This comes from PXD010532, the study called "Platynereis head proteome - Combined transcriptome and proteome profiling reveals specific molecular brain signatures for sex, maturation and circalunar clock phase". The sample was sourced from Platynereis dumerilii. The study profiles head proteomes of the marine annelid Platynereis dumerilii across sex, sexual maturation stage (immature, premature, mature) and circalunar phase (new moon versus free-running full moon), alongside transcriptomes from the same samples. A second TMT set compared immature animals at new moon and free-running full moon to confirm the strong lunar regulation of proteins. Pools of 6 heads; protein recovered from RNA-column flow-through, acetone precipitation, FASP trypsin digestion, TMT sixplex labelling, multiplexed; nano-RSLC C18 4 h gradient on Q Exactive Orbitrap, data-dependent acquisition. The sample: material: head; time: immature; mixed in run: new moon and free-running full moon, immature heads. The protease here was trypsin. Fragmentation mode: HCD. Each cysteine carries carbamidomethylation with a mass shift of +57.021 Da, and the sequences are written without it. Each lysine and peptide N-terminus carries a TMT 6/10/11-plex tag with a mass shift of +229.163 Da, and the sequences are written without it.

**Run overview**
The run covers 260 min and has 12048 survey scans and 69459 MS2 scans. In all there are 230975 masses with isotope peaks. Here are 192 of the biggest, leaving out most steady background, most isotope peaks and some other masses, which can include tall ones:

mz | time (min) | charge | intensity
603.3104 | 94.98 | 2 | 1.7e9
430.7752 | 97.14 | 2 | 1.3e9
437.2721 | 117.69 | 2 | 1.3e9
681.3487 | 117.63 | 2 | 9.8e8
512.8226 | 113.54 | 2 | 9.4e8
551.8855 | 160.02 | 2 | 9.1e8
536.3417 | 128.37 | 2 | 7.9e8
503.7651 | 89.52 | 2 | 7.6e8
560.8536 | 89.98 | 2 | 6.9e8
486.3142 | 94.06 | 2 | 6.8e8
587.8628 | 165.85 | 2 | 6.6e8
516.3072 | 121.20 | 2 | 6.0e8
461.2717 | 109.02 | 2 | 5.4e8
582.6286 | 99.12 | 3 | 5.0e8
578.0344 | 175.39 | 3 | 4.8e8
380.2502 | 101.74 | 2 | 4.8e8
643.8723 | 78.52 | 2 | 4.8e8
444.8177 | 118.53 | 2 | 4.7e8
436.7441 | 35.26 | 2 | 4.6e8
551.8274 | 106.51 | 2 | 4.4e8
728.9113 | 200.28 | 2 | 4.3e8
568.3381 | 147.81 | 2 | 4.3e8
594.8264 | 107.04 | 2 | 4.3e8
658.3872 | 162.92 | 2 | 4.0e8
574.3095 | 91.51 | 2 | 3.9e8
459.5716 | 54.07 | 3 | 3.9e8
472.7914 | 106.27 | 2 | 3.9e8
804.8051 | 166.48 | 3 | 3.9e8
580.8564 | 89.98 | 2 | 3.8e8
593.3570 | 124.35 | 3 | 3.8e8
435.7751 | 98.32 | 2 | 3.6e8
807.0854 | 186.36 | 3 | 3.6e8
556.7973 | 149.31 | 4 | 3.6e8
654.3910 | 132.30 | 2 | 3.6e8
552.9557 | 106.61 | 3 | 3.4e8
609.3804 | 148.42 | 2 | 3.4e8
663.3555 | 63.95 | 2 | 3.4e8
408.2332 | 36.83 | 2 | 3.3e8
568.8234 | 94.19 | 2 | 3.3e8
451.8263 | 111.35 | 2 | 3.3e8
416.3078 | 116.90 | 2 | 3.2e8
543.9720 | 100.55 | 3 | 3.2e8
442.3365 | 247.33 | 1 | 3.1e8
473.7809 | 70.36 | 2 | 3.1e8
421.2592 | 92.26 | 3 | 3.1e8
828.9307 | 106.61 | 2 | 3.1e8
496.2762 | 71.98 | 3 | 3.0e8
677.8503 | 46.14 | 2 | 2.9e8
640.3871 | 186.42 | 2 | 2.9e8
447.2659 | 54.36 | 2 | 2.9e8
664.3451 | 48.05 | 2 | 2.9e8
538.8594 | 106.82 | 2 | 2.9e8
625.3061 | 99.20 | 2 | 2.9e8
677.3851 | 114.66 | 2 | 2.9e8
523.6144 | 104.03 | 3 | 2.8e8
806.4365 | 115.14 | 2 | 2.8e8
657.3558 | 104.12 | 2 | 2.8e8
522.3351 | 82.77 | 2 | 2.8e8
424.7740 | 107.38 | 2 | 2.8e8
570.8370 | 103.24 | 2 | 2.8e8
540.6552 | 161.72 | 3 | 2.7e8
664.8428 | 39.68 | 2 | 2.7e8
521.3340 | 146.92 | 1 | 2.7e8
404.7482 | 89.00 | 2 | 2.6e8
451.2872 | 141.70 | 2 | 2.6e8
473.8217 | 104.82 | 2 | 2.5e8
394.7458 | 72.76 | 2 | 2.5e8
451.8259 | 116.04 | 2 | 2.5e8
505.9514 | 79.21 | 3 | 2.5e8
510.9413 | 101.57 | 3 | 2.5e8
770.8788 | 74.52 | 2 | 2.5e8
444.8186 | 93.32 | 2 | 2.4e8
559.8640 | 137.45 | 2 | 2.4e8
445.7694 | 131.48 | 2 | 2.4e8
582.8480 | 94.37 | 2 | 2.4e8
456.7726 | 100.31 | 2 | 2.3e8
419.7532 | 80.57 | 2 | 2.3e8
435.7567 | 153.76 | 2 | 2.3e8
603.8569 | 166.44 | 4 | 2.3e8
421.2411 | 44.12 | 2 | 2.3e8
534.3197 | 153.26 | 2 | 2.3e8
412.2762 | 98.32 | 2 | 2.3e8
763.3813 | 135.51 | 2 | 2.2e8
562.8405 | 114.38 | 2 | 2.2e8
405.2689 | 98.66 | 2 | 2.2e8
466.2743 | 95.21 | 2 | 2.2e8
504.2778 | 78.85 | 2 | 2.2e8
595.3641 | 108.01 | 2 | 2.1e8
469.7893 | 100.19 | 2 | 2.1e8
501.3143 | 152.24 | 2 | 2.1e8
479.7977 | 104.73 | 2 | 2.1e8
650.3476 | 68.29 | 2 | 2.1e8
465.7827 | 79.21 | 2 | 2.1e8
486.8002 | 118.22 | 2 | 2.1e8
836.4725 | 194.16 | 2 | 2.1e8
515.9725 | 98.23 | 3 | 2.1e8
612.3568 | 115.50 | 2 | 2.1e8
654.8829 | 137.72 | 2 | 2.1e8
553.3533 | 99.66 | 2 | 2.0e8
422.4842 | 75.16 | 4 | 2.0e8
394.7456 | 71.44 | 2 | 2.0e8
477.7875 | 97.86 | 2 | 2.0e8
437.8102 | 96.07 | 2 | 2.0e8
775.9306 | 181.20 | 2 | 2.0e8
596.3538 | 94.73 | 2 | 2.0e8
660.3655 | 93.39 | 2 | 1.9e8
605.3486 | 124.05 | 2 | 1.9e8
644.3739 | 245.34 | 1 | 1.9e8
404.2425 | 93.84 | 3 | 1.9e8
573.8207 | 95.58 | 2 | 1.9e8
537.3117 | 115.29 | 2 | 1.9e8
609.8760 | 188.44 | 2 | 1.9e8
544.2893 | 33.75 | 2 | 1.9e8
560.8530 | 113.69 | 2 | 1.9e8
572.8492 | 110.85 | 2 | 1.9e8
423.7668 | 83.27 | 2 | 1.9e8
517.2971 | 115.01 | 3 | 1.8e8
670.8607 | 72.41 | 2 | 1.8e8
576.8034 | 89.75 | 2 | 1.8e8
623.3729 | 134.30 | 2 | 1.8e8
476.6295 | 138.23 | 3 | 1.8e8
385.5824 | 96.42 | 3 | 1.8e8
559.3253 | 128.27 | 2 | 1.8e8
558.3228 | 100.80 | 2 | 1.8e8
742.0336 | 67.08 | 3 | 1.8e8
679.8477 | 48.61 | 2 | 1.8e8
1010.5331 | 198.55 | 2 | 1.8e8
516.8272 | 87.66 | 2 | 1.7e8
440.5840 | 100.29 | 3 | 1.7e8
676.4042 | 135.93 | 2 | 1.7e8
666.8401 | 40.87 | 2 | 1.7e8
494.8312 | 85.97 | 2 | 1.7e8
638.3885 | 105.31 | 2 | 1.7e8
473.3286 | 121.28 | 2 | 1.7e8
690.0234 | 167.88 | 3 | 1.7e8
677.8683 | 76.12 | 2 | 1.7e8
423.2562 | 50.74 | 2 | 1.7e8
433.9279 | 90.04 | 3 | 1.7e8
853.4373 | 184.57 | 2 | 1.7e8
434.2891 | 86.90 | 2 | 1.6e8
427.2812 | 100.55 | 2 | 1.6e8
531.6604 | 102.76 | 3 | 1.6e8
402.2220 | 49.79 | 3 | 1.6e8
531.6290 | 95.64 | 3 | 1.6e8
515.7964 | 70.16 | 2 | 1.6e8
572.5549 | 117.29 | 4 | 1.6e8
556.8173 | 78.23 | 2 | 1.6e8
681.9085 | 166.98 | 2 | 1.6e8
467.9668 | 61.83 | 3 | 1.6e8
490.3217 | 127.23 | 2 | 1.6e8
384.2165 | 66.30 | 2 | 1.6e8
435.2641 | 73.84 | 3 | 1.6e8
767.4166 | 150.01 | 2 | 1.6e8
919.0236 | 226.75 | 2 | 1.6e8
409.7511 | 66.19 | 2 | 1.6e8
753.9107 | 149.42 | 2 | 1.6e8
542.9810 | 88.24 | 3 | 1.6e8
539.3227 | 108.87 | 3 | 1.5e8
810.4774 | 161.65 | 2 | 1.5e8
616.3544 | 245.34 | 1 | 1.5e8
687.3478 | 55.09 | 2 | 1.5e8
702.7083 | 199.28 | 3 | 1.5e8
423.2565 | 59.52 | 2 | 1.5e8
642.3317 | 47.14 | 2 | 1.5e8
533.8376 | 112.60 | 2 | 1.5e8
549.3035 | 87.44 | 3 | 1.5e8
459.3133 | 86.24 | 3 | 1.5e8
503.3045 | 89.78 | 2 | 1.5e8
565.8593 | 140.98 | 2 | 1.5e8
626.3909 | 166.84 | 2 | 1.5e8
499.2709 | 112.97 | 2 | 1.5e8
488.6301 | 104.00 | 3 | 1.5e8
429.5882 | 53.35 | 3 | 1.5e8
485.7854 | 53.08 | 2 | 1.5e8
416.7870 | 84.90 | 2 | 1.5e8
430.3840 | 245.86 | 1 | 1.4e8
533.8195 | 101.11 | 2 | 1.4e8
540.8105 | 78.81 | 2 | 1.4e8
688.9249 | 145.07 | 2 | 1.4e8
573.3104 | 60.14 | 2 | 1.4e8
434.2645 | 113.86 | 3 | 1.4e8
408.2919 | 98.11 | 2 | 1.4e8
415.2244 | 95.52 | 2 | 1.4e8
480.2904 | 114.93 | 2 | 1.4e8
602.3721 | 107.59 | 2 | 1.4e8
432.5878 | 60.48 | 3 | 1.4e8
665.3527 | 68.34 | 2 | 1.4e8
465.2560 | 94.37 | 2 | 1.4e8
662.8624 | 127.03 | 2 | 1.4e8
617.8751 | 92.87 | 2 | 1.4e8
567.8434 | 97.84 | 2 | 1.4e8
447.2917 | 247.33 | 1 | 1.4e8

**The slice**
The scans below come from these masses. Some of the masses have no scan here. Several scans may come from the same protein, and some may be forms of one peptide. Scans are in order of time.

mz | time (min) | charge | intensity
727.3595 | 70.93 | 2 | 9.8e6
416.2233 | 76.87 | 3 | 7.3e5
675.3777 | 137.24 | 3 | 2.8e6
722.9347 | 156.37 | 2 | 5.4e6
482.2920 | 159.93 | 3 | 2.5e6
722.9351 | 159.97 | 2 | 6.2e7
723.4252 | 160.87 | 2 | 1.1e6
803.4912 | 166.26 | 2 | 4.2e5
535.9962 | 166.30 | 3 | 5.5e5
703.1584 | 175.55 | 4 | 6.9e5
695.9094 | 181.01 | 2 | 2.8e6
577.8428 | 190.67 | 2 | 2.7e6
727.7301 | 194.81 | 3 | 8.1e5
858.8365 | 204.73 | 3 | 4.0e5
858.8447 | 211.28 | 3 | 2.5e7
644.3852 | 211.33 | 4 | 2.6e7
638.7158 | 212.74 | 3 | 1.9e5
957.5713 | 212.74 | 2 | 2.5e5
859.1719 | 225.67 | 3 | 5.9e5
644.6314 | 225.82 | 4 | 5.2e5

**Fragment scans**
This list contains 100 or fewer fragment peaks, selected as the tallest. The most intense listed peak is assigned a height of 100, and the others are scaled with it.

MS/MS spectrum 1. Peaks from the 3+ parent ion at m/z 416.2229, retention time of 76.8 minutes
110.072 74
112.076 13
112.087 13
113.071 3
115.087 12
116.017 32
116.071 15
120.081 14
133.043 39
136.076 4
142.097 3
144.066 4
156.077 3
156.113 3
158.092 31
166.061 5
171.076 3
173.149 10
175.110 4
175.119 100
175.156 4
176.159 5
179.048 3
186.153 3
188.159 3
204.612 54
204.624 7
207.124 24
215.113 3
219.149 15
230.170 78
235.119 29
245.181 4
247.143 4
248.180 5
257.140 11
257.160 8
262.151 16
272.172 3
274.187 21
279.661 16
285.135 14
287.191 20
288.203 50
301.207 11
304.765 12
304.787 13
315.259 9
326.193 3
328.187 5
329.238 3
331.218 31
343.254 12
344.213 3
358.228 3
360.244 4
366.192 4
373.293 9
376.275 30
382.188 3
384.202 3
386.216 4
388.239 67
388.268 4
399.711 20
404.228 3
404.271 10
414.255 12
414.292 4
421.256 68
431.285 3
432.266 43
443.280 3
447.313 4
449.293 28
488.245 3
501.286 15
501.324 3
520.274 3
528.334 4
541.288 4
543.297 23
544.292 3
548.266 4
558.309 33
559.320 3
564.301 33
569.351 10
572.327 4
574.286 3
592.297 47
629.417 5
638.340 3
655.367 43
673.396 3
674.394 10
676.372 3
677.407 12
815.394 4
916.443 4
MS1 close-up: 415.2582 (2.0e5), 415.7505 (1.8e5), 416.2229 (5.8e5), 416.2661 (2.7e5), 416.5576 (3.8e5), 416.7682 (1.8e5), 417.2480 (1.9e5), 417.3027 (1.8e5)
Marked peaks:
110.072: Imm-H
112.087: Imm-R-NH3
120.081: Imm-F
133.043: Imm-C(cam)
158.092: y1-NH3
175.119: y1
207.124: int. PH-CO
219.149: int. FV-CO
230.170: whole tag
235.119: int. PH
247.143: int. FV
257.140: int. HF-CO
257.160: y2-NH3
274.187: y2
279.661: y4(2+)
285.135: int. HF
328.187: y5(2+)
331.218: b1
382.188: int. PHF
384.202: int. HFV
404.228: y3-NH3
404.271: a2
414.255: b2-H2O
421.256: y3
432.266: b2
541.288: y4-NH3
558.309: y4
564.301: a3
574.286: b3-H2O
592.297: b3
638.340: y5-NH3
655.367: y5
815.394: y6
916.443: y7
Ranking:
#1 TTCPHFVR	firm, 99%
From: Myosin (A0A023PPQ5, Platynereis dumerilii)

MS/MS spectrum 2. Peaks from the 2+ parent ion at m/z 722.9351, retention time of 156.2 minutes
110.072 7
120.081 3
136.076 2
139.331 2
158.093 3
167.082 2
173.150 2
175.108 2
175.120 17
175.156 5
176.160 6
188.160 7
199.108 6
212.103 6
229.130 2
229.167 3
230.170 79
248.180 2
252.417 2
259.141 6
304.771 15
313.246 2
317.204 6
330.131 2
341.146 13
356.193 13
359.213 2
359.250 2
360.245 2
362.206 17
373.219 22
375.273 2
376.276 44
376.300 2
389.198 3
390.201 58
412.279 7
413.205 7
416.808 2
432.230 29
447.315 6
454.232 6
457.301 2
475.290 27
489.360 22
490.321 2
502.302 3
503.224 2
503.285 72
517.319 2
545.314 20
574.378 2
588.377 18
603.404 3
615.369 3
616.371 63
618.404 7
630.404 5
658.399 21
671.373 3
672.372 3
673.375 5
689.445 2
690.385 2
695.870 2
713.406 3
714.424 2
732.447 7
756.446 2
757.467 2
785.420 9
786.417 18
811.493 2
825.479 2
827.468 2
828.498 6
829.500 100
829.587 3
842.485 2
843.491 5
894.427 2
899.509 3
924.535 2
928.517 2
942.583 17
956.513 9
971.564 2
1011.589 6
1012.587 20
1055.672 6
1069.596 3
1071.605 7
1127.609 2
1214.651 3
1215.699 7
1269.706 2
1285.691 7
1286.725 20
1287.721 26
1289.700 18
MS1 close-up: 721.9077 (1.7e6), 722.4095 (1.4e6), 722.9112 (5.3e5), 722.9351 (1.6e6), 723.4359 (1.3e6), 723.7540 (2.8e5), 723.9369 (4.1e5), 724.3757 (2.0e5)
Marked peaks:
212.103: int. PN
230.170: whole tag
341.146: int. PNE
359.250: y1-NH3
362.206: a1
376.276: y1
390.201: b1
454.232: int. IPNE
475.290: a2
489.360: y2
503.285: b2
588.377: a3
616.371: b3
618.404: y3
714.424: prec-NH3(2+)
732.447: y4
811.493: y5-H2O
827.468: b5
829.500: y5
928.517: a6
942.583: y6
956.513: b6
1055.672: y7
1069.596: b7
Ranking:
#1 CLIPNEIK	firm, 99%
From: Myosin (A0A023PPQ5, Platynereis dumerilii)

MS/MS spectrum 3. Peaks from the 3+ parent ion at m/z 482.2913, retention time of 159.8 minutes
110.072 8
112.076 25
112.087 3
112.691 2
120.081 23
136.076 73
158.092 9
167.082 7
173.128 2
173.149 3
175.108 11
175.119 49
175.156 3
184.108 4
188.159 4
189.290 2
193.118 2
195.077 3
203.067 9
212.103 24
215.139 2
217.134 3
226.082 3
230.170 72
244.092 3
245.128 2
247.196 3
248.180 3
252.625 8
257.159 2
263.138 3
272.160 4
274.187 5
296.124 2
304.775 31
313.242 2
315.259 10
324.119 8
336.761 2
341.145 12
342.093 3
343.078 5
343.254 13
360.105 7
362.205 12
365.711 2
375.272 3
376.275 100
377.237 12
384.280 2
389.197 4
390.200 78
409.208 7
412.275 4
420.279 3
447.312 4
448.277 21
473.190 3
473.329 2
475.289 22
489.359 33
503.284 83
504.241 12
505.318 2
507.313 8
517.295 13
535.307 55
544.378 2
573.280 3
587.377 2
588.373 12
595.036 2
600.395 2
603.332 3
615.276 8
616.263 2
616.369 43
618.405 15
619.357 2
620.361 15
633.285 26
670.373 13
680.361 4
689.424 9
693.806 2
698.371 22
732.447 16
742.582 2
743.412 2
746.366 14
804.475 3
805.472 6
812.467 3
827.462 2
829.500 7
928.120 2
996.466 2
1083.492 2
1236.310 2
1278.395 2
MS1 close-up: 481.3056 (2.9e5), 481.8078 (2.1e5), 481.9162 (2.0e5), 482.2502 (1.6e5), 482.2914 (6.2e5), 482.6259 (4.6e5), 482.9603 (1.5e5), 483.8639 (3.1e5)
The same neutral mass as scan 2, in a different charge state, but 4 min later. The peaks in common include that scan's b2, b3, b5, y1, y2, y3, y4 and y5.
Marked peaks:
230.170: whole tag
341.145: int. PNE
362.205: a1
376.275: y1
390.200: b1
475.289: a2
489.359: y2
503.284: b2
588.373: a3
600.395: y3-H2O
616.369: b3
618.405: y3
732.447: y4
812.467: y5-NH3
827.462: b5
829.500: y5
Ranking:
#1 CLIPNEIK	firm, 99%
From: Myosin (A0A023PPQ5, Platynereis dumerilii)

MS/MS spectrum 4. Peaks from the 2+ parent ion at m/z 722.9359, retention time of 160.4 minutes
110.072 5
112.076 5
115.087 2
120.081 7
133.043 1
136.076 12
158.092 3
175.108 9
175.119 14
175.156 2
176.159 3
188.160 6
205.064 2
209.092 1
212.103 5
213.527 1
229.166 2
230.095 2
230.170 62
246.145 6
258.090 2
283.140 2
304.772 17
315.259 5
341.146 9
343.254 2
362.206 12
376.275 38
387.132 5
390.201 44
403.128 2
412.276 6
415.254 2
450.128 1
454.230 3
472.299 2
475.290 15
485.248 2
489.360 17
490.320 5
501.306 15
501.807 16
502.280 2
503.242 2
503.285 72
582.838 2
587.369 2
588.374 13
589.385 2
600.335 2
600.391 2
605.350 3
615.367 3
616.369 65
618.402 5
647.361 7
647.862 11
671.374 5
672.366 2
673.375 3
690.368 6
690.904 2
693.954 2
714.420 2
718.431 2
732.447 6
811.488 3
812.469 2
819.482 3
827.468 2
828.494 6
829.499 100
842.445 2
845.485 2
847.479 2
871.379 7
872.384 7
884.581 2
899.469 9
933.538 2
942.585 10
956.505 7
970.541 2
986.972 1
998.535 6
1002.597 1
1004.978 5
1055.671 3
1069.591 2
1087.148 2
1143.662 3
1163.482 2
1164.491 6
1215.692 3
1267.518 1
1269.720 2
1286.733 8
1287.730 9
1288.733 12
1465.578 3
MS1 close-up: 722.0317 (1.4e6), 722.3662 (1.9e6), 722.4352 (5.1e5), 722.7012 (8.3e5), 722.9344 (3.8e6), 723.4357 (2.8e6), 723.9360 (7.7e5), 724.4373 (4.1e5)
The same precursor as scan 2, but 4 min later. Shared peaks include scan 2's b7, y1, y2, y3, y4, y5, y6 and y7.
Marked peaks:
133.043: Imm-C(cam)
212.103: int. PN
230.170: whole tag
341.146: int. PNE
362.206: a1
376.275: y1
390.201: b1
415.254: y5(2+)
454.230: int. IPNE
475.290: a2
489.360: y2
503.285: b2
588.374: a3
600.391: y3-H2O
616.369: b3
618.402: y3
714.420: prec-NH3(2+)
732.447: y4
811.488: y5-H2O
812.469: y5-NH3
827.468: b5
829.499: y5
942.585: y6
956.505: b6
1055.671: y7
1069.591: b7
Ranking:
#1 CLIPNEIK	firm, 99%
From: Myosin (A0A023PPQ5, Platynereis dumerilii)

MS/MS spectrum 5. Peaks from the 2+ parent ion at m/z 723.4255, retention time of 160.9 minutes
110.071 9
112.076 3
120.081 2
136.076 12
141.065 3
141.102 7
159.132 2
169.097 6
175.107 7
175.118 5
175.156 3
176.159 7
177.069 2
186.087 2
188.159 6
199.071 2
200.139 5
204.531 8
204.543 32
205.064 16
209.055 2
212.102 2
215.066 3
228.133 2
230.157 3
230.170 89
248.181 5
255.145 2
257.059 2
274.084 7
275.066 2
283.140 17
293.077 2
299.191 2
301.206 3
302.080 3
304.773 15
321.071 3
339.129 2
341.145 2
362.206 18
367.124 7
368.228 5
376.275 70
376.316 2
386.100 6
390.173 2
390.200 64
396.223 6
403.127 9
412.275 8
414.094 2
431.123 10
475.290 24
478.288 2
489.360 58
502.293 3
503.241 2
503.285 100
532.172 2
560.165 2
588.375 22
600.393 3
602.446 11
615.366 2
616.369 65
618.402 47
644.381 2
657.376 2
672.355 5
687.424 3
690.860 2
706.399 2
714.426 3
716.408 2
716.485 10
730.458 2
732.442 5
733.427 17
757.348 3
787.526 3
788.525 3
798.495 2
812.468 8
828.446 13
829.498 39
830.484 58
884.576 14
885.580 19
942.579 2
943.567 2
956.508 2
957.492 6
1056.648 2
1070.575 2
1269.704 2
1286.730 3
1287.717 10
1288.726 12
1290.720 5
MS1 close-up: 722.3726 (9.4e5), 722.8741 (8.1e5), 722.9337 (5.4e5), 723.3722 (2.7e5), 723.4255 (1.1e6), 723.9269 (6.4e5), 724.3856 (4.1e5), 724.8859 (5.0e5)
Compared with scan 4, the neutral mass is about 0.98 Da heavier. The peaks in common include that scan's b1, b2, b3, y1, y2 and y3. Shifted by that mass: that scan's b5 to 828.446, b6 to 957.492, b7 to 1070.575, y4 to 733.427, y5 to 830.484.
Marked peaks:
230.170: whole tag
362.206: a1
376.275: y1
390.200: b1
475.290: a2
489.360: y2
503.285: b2
588.375: a3
600.393: y3-H2O
616.369: b3
618.402: y3
714.426: prec-H2O(2+)
716.408: y4-NH3
733.427: y4
812.468: y5-H2O
828.446: b5
830.484: y5
943.567: y6
957.492: b6
1056.648: y7
1070.575: b7
Ranking:
#1 CLIPN(deam)EIK	firm, 99%
From: Myosin (A0A023PPQ5, Platynereis dumerilii)

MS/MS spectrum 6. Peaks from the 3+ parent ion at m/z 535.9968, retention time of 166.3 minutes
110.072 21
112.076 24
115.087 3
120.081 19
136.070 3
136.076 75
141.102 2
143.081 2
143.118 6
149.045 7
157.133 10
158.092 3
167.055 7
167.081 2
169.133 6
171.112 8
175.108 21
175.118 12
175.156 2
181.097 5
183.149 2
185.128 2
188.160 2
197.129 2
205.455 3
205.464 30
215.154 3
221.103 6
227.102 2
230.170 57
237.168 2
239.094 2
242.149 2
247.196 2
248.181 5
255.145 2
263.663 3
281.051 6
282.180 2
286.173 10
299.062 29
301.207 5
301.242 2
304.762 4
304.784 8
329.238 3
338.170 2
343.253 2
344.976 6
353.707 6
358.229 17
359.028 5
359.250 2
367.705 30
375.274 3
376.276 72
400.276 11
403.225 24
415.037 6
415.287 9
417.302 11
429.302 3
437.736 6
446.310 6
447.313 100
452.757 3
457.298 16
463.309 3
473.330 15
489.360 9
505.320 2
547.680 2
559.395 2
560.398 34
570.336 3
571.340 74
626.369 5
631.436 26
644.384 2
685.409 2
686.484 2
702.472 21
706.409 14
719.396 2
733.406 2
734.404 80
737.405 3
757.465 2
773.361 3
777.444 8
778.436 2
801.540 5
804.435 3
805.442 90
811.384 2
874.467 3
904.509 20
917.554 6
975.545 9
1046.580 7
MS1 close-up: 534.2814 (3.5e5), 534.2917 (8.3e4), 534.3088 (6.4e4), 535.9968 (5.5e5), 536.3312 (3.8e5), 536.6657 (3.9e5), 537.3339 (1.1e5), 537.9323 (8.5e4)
Marked peaks:
115.087: int. AA-CO
136.076: Imm-Y
143.081: int. AA
143.118: int. AV-CO
157.133: int. AL-CO
171.112: int. AV
185.128: int. AL
230.170: whole tag
242.149: int. AVA
358.229: b1
359.250: y1-NH3
376.276: y1
429.302: a2
447.313: y2
457.298: b2
560.398: y3
571.340: b3
631.436: y4
702.472: y5
706.409: a4
734.404: b4
777.444: a5
801.540: y6
805.442: b5
904.509: b6
975.545: b7
1046.580: b8
Ranking:
#1 QVNYAVAALAK	firm, 99%
From: Myosin (A0A023PPQ5, Platynereis dumerilii)

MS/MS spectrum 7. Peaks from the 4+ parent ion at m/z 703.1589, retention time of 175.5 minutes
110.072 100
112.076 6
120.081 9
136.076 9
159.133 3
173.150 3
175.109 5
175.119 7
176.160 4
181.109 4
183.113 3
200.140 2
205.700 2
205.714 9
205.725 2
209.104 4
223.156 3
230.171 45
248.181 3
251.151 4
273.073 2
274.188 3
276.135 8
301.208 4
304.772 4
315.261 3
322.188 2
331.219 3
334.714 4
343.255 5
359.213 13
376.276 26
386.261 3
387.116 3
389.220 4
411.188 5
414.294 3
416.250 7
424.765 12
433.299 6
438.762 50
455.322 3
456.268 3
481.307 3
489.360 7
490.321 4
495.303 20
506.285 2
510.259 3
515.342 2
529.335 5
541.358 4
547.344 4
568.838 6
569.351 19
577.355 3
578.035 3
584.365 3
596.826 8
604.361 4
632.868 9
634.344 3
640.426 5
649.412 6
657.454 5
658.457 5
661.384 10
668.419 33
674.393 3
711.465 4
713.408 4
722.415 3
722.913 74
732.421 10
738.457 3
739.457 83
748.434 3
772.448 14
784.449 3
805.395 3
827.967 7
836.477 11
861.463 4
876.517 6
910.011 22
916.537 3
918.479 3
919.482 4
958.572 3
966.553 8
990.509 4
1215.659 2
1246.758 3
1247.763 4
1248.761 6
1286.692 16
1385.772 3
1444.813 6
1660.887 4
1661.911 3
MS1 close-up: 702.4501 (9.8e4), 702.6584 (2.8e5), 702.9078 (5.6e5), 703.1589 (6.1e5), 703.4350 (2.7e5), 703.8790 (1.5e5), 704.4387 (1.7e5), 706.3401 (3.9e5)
Marked peaks:
110.072: Imm-H
120.081: Imm-F
181.109: int. AH-CO
209.104: int. AH
223.156: int. HL-CO
230.171: whole tag
251.151: int. HL
276.135: int. FQ
322.188: int. AHL
331.219: a1
359.213: b1
376.276: y1
389.220: int. LFQ
433.299: y2
438.762: b6(2+)
455.322: int. PK
456.268: b2
490.321: y3
495.303: b7(2+)
541.358: a3
547.344: y4
568.838: b8(2+)
569.351: b3
584.365: int. PKE
604.361: y5
632.868: b9(2+)
640.426: a4
661.384: y6
668.419: b4
674.393: y10(2+)
711.465: a5
713.408: int. PKEE
722.415: b11-NH3(2+)
722.913: y11(2+)
732.421: y7
739.457: b5
772.448: y12(2+)
827.967: y13-NH3(2+)
836.477: y13(2+)
861.463: y8
876.517: b6
910.011: y14(2+)
966.553: y15(2+)
990.509: y9
1444.813: y11
Ranking:
#1 EPIVAHLFQVPKEEAGGGGGK with an M+2 precursor	firm, 99%
From: Myosin (A0A023PPQ5, Platynereis dumerilii)

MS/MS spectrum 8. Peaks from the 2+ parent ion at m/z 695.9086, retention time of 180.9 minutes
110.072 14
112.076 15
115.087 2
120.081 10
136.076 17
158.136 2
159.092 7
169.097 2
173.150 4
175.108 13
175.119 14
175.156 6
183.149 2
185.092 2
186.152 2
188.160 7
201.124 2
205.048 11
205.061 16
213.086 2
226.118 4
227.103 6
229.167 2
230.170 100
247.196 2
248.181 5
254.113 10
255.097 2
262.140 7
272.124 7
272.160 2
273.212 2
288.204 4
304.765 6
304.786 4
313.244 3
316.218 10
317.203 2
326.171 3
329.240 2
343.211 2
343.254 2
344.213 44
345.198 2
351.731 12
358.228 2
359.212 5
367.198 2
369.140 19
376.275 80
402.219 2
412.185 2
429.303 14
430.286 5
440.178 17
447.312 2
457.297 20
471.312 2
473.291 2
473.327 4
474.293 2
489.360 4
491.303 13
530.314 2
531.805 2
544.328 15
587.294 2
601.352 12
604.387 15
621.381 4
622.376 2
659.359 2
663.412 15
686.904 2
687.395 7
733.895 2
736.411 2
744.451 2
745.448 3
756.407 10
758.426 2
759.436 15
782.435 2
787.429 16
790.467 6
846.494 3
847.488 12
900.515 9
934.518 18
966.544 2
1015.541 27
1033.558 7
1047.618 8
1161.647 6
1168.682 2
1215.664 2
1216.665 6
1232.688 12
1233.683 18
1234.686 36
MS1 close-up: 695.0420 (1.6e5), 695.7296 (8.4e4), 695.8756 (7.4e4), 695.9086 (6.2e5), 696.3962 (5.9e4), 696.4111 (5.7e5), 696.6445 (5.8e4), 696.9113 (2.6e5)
Marked peaks:
159.092: Imm-W
230.170: whole tag
316.218: a1
344.213: b1
376.275: y1
429.303: a2
457.297: b2
473.291: y2-H2O
491.303: y2
544.328: b3
601.352: b4
604.387: y3
686.904: prec-H2O(2+)
687.395: prec-NH3(2+)
759.436: a5
787.429: b5
790.467: y4
847.488: y5
900.515: b6
934.518: y6
1015.541: b7
Ranking:
#1 NISGWLDK	firm, 99%
From: Myosin (A0A023PPQ5, Platynereis dumerilii)

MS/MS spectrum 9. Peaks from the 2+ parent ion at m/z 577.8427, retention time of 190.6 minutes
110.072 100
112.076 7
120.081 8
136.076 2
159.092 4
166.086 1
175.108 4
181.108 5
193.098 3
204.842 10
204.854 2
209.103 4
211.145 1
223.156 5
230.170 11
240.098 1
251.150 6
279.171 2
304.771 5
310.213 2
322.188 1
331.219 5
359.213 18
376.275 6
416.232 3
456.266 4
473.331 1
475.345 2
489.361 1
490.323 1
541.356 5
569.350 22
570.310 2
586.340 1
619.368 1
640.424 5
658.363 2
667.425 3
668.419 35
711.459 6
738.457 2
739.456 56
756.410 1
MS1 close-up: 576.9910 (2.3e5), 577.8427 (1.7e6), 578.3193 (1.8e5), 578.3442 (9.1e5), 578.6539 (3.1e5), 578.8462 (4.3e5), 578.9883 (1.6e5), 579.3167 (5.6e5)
Marked peaks:
110.072: Imm-H
120.081: Imm-F
166.086: y1
181.108: int. AH-CO
209.103: int. AH
211.145: int. PI
223.156: int. HL-CO
230.170: whole tag
251.150: int. HL
279.171: y2
310.213: int. PIV
322.188: int. AHL
331.219: a1
359.213: b1
416.232: y3
456.266: b2
541.356: a3
569.350: b3
586.340: y5
640.424: a4
668.419: b4
711.459: a5
739.456: b5
Ranking:
#1 EPIVAHLF	firm, 99%
From: Myosin (A0A023PPQ5, Platynereis dumerilii)

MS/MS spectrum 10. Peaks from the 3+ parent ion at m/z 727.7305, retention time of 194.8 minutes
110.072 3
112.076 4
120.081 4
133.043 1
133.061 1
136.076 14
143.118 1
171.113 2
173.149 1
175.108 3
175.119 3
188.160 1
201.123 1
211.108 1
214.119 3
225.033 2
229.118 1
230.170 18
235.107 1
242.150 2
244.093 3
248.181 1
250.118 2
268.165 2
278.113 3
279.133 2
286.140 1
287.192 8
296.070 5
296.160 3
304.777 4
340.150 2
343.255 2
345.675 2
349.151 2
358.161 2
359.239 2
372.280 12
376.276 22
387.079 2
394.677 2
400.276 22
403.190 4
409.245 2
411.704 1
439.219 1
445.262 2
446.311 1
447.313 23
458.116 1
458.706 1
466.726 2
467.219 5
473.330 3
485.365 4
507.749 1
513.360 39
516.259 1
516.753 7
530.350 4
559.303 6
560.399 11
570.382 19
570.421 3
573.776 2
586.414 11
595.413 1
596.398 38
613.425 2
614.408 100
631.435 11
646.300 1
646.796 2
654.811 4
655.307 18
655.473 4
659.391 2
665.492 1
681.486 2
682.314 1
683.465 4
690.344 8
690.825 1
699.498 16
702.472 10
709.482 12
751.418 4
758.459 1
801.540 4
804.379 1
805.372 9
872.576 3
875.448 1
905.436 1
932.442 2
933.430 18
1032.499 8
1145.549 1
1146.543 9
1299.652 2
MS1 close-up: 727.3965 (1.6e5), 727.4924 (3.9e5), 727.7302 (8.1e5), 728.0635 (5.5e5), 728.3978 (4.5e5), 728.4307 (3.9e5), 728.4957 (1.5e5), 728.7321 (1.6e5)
Against scan 6, the neutral mass is about 575.20 Da heavier. The peaks in common include scan 6's y1, y2, y3, y4, y5 and y6. Shifted by that mass: scan 6's b1 to 933.430 (b6 here), b2 to 1032.499 (b7 here), b3 to 1146.543 (b8 here).
Marked peaks:
136.076: Imm-Y
143.118: int. AV-CO
171.113: int. AV
214.119: int. VN
230.170: whole tag
235.107: int. YA
242.150: int. AVA
244.093: int. N(deam)Q
250.118: int. NY-CO
278.113: int. NY
349.151: int. NYA
376.276: y1
445.262: b2
447.313: y2
559.303: b3
560.399: y3
613.425: y4-H2O
614.408: y4-NH3
631.435: y4
690.344: b4
702.472: y5
801.540: y6
805.372: b5
872.576: y7
905.436: a6
933.430: b6
1032.499: b7
1146.543: b8
Ranking:
#1 SQNMN(deam)QVNYAVAALAK	firm, 99%
From: Myosin (A0A023PPQ5, Platynereis dumerilii)

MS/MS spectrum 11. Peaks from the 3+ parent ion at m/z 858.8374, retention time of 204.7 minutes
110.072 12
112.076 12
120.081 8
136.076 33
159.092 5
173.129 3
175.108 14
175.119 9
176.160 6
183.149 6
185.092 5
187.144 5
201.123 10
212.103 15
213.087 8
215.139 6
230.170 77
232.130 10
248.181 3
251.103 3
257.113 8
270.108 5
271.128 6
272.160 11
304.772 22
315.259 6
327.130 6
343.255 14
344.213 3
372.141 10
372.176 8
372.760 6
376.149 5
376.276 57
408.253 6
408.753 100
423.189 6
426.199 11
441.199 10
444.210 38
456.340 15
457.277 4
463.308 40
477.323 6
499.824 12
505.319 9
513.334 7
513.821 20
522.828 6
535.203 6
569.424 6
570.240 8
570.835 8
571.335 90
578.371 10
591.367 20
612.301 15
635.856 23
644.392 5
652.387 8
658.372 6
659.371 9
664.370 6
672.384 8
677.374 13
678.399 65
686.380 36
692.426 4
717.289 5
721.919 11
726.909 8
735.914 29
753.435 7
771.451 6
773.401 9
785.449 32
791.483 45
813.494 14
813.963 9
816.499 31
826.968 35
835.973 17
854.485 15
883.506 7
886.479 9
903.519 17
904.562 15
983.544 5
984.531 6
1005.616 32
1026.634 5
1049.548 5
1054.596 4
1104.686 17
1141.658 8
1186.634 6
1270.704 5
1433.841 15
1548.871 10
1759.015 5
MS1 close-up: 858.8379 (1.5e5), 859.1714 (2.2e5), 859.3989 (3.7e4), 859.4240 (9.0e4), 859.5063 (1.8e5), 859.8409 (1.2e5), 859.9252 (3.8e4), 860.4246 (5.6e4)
Marked peaks:
173.129: int. TV-CO
185.092: int. DP-CO
187.144: int. TL-CO
201.123: int. TV
213.087: int. DP
215.139: int. TL
230.170: whole tag
344.213: b1
376.276: y1
408.753: b3(2+)
441.199: int. DPIN(deam)
457.277: b4(2+)
463.308: y2
513.821: b5(2+)
571.335: b6(2+)
591.367: y3
635.856: b7(2+)
644.392: y10-NH3(2+)
677.374: b8-H2O(2+)
678.399: y4
686.380: b8(2+)
726.909: b9-H2O(2+)
735.914: b9(2+)
785.449: b10(2+)
791.483: y5
816.499: b3
826.968: b11-H2O(2+)
835.973: b11(2+)
883.506: b12-H2O(2+)
904.562: y6
1005.616: y7
1026.634: b5
1104.686: y8
1141.658: b6
1270.704: b7
1433.841: y11
1548.871: y12
1759.015: y14
Ranking:
#1 NKDPIN(deam)ETVVTLLSQSK	firm, 99%
From: Myosin (A0A023PPQ5, Platynereis dumerilii)

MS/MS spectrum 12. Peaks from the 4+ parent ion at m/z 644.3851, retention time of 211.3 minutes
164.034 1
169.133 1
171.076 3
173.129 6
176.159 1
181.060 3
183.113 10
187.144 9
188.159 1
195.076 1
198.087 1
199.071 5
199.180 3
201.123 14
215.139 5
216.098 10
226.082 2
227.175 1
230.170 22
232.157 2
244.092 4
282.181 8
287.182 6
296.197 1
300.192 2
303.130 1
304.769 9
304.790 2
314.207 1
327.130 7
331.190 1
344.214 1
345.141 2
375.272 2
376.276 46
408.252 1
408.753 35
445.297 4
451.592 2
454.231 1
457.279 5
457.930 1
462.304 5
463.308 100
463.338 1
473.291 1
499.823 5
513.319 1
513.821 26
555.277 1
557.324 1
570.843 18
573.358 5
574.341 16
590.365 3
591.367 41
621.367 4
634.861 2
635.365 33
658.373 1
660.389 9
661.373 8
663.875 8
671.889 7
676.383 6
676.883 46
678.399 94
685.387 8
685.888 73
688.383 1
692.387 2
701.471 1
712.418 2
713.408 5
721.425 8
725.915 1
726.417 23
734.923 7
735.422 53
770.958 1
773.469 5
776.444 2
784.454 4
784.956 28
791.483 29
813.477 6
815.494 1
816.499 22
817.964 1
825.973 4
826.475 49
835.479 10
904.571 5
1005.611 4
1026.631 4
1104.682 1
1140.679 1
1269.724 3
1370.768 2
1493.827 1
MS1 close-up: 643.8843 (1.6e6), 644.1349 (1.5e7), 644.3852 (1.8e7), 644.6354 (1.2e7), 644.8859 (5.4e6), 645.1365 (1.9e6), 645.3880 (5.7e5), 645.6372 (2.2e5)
Marked peaks:
173.129: int. TV-CO
183.113: int. TV-H2O
187.144: int. TL-CO
198.087: int. SQ-H2O
199.180: int. LL-CO
201.123: int. TV
215.139: int. TL
216.098: int. SQ
226.082: int. NE-H2O
227.175: int. LL
230.170: whole tag
232.157: y2(2+)
244.092: int. NE
282.181: int. TVV-H2O
287.182: y3-H2O(2+)
296.197: int. VTL-H2O
300.192: int. TVV
303.130: int. SQS
314.207: int. VTL
327.130: int. NET-H2O
331.190: y4-NH3(2+)
344.214: b1
345.141: int. NET
376.276: y1
408.753: b3(2+)
445.297: y2-H2O
454.231: int. PINE
457.279: b4(2+)
463.308: y2
473.291: int. KD
513.821: b5(2+)
555.277: int. PINET
570.843: b6(2+)
573.358: y3-H2O
574.341: y3-NH3
591.367: y3
635.365: b7(2+)
660.389: y4-H2O
661.373: y4-NH3
676.883: b8-H2O(2+)
678.399: y4
685.888: b8(2+)
701.471: b2
726.417: b9-H2O(2+)
735.422: b9(2+)
773.469: y5-H2O
776.444: b10-NH3(2+)
784.956: b10(2+)
791.483: y5
816.499: b3
826.475: b11-H2O(2+)
835.479: b11(2+)
904.571: y6
1005.611: y7
1026.631: b5
1104.682: y8
1140.679: b6
1269.724: b7
1370.768: b8
Ranking:
#1 NKDPINETVVTLLSQSK with an M+1 precursor	firm, 99%
From: Myosin (A0A023PPQ5, Platynereis dumerilii)

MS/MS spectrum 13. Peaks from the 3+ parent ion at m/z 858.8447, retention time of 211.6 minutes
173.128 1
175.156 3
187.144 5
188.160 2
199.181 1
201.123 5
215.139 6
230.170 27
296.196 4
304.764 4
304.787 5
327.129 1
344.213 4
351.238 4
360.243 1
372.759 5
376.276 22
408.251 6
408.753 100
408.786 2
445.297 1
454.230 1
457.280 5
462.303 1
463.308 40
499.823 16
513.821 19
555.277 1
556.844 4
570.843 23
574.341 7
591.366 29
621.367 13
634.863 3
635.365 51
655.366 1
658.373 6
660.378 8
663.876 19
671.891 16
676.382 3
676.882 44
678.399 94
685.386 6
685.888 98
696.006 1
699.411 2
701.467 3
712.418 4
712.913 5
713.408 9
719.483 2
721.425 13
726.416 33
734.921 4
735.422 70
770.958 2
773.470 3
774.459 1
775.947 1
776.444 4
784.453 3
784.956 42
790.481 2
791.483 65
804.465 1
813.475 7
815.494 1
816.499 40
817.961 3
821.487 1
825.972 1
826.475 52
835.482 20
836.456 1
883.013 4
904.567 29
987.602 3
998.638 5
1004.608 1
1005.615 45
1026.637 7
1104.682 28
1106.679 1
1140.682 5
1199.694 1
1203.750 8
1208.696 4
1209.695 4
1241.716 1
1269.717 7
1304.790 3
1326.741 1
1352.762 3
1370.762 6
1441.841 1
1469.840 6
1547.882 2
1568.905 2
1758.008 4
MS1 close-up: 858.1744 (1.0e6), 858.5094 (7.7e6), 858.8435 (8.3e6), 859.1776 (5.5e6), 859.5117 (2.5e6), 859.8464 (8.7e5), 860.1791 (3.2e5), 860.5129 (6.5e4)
Marked peaks:
173.128: int. TV-CO
187.144: int. TL-CO
201.123: int. TV
215.139: int. TL
230.170: whole tag
344.213: b1
351.238: b2(2+)
376.276: y1
408.753: b3(2+)
445.297: y2-H2O
454.230: int. PINE
457.280: b4(2+)
463.308: y2
513.821: b5(2+)
555.277: int. PINET
570.843: b6(2+)
574.341: y3-NH3
591.366: y3
635.365: b7(2+)
676.882: b8-H2O(2+)
678.399: y4
685.888: b8(2+)
701.467: b2
726.416: b9-H2O(2+)
735.422: b9(2+)
773.470: y5-H2O
775.947: b10-H2O(2+)
776.444: b10-NH3(2+)
784.956: b10(2+)
791.483: y5
816.499: b3
826.475: b11-H2O(2+)
835.482: b11(2+)
883.013: b12-H2O(2+)
904.567: y6
987.602: y7-H2O
998.638: a5
1005.615: y7
1026.637: b5
1104.682: y8
1140.682: b6
1203.750: y9
1269.717: b7
1304.790: y10
1352.762: b8-H2O
1370.762: b8
1441.841: a9
1469.840: b9
1547.882: y12
1568.905: b10
1758.008: y14
Ranking:
#1 NKDPINETVVTLLSQSK with an M+1 precursor	firm, 99%
From: Myosin (A0A023PPQ5, Platynereis dumerilii)

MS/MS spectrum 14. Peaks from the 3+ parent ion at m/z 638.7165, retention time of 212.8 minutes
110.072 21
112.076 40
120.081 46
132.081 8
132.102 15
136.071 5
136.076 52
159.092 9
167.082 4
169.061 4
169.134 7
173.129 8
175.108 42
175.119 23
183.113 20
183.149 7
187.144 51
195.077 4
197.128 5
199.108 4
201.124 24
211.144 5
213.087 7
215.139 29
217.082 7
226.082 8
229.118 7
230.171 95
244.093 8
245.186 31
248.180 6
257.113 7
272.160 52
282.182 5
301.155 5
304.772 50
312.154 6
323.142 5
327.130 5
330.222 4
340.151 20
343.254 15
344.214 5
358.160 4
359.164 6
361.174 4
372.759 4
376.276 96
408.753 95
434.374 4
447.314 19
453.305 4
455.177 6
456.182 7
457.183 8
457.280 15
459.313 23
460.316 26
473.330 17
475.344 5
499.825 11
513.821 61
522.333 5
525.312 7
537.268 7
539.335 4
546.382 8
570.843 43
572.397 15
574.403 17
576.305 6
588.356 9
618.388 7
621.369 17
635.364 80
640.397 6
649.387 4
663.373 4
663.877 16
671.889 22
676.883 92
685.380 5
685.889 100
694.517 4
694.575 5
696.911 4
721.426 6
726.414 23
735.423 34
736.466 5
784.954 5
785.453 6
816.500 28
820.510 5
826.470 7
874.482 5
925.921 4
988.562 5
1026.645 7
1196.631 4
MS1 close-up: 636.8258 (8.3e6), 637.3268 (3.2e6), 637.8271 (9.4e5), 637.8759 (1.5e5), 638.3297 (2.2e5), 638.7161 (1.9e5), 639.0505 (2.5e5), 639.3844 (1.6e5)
Against scan 11, the neutral mass is about 660.36 Da lighter. Recurring here: scan 11's b1, b3, b3(2+), b4(2+), b5 and b5(2+).
Marked peaks:
132.102: y1
230.171: whole tag
245.186: y2
344.214: b1
408.753: b3(2+)
457.280: b4(2+)
513.821: b5(2+)
570.843: b6(2+)
635.364: b7(2+)
676.883: b8-H2O(2+)
685.889: b8(2+)
726.414: b9-H2O(2+)
735.423: b9(2+)
784.954: b10(2+)
785.453: b10(2+) iso1
816.500: b3
826.470: b11-H2O(2+)
1026.645: b5
Ranking:
#1 NKDPINETVVTLL	firm, 99%
From: Myosin (A0A023PPQ5, Platynereis dumerilii)

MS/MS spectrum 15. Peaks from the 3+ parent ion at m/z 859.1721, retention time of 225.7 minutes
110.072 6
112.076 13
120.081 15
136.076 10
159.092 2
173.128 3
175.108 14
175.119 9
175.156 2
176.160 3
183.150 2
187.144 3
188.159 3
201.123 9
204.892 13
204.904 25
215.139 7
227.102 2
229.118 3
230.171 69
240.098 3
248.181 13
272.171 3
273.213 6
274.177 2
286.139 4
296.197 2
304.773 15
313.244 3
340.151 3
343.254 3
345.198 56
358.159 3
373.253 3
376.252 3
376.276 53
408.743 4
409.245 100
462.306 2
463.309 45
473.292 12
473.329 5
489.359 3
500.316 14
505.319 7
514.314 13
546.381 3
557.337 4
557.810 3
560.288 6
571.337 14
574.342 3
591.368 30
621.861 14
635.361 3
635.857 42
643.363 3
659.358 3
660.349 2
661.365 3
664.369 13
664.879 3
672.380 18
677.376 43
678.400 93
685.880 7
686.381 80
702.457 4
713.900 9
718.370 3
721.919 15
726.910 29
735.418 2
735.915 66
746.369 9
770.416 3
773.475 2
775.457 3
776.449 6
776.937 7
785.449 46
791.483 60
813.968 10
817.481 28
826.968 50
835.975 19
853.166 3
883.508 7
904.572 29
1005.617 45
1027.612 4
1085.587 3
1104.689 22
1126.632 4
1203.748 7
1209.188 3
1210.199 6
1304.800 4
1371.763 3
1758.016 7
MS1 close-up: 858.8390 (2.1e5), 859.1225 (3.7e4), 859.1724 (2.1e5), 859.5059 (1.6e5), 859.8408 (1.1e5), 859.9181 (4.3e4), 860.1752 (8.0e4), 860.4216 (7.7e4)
Marked peaks:
173.128: int. TV-CO
187.144: int. TL-CO
201.123: int. TV
215.139: int. TL
230.171: whole tag
345.198: b1
376.276: y1
409.245: b3(2+)
463.309: y2
473.292: int. KD
514.314: b5(2+)
571.337: b6(2+)
574.342: y3-NH3
591.368: y3
635.857: b7(2+)
677.376: b8-H2O(2+)
678.400: y4
686.381: b8(2+)
702.457: b2
726.910: b9-H2O(2+)
735.915: b9(2+)
773.475: y5-H2O
776.449: b10-H2O(2+)
776.937: b10-NH3(2+)
785.449: b10(2+)
791.483: y5
817.481: b3
826.968: b11-H2O(2+)
835.975: b11(2+)
853.166: prec-NH3(3+)
883.508: b12-H2O(2+)
904.572: y6
1005.617: y7
1027.612: b5
1104.689: y8
1203.748: y9
1304.800: y10
1371.763: b8
1758.016: y14
Ranking:
#1 N(deam)KDPINETVVTLLSQSK with an M+1 precursor	good, 90%
From: Myosin (A0A023PPQ5, Platynereis dumerilii)

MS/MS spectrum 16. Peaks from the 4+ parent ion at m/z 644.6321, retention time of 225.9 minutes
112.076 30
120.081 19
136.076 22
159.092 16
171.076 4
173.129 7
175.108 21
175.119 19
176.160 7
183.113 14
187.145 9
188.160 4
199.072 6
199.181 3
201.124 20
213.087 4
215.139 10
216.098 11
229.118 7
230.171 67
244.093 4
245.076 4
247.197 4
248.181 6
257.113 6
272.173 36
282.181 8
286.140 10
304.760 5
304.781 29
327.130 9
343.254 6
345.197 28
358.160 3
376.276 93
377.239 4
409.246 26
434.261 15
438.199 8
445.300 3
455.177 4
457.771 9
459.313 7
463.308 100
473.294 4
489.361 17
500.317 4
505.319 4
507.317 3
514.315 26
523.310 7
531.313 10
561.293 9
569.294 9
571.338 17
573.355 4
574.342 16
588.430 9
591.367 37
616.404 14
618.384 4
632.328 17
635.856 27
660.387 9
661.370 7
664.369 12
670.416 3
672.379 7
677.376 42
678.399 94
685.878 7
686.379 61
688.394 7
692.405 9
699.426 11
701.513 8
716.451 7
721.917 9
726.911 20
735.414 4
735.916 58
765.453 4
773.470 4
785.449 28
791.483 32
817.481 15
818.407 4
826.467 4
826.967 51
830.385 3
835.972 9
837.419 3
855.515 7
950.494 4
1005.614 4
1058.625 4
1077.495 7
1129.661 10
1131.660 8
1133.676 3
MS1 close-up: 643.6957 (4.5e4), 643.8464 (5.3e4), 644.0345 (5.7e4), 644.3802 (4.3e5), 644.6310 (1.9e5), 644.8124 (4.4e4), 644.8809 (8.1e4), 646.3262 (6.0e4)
Marked peaks:
173.129: int. TV-CO
183.113: int. TV-H2O
187.145: int. TL-CO
201.124: int. TV
213.087: int. DP
215.139: int. TL
216.098: int. SQ
230.171: whole tag
244.093: int. NE
345.197: b1
376.276: y1
409.246: b3(2+)
445.300: y2-H2O
457.771: b4(2+)
463.308: y2
473.294: int. KD
514.315: b5(2+)
571.338: b6(2+)
573.355: y3-H2O
574.342: y3-NH3
591.367: y3
635.856: b7(2+)
660.387: y4-H2O
661.370: y4-NH3
677.376: b8-H2O(2+)
678.399: y4
686.379: b8(2+)
726.911: b9-H2O(2+)
735.916: b9(2+)
773.470: y5-H2O
785.449: b10(2+)
791.483: y5
817.481: b3
826.967: b11-H2O(2+)
835.972: b11(2+)
1005.614: y7
Ranking:
#1 N(deam)KDPINETVVTLLSQSK with an M+1 precursor	good, 90%
From: Myosin (A0A023PPQ5, Platynereis dumerilii)

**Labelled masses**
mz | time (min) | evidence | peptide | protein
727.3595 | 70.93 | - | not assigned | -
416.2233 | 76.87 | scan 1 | TTCPHFVR | Myosin (A0A023PPQ5)
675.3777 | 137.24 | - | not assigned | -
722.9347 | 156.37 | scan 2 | CLIPNEIK | Myosin (A0A023PPQ5)
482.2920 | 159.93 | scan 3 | CLIPNEIK | Myosin (A0A023PPQ5)
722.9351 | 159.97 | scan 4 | CLIPNEIK | Myosin (A0A023PPQ5)
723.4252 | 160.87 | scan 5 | CLIPN(deam)EIK | Myosin (A0A023PPQ5)
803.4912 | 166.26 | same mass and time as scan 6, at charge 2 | QVNYAVAALAK | Myosin (A0A023PPQ5)
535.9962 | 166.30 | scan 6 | QVNYAVAALAK | Myosin (A0A023PPQ5)
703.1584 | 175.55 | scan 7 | EPIVAHLFQVPKEEAGGGGGK with an M+2 precursor | Myosin (A0A023PPQ5)
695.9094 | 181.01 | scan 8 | NISGWLDK | Myosin (A0A023PPQ5)
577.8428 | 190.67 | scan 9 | EPIVAHLF | Myosin (A0A023PPQ5)
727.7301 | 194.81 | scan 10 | SQNMN(deam)QVNYAVAALAK | Myosin (A0A023PPQ5)
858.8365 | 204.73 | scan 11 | NKDPIN(deam)ETVVTLLSQSK | Myosin (A0A023PPQ5)
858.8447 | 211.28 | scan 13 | NKDPINETVVTLLSQSK with an M+1 precursor | Myosin (A0A023PPQ5)
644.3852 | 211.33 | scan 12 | NKDPINETVVTLLSQSK with an M+1 precursor | Myosin (A0A023PPQ5)
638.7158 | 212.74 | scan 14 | NKDPINETVVTLL | Myosin (A0A023PPQ5)
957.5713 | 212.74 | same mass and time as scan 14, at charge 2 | NKDPINETVVTLL | Myosin (A0A023PPQ5)
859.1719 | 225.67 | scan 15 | N(deam)KDPINETVVTLLSQSK with an M+1 precursor | Myosin (A0A023PPQ5)
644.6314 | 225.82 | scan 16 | N(deam)KDPINETVVTLLSQSK with an M+1 precursor | Myosin (A0A023PPQ5)

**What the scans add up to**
- Scans 1, 2, 3, 4, 5, 6, 7, 8, 9, 10, 11, 12, 13, 14, 15 and 16: 9 peptides of Myosin (A0A023PPQ5, Platynereis dumerilii). These scans cover residues 414-429, 590-635 and 664-679 of its 1952 residues.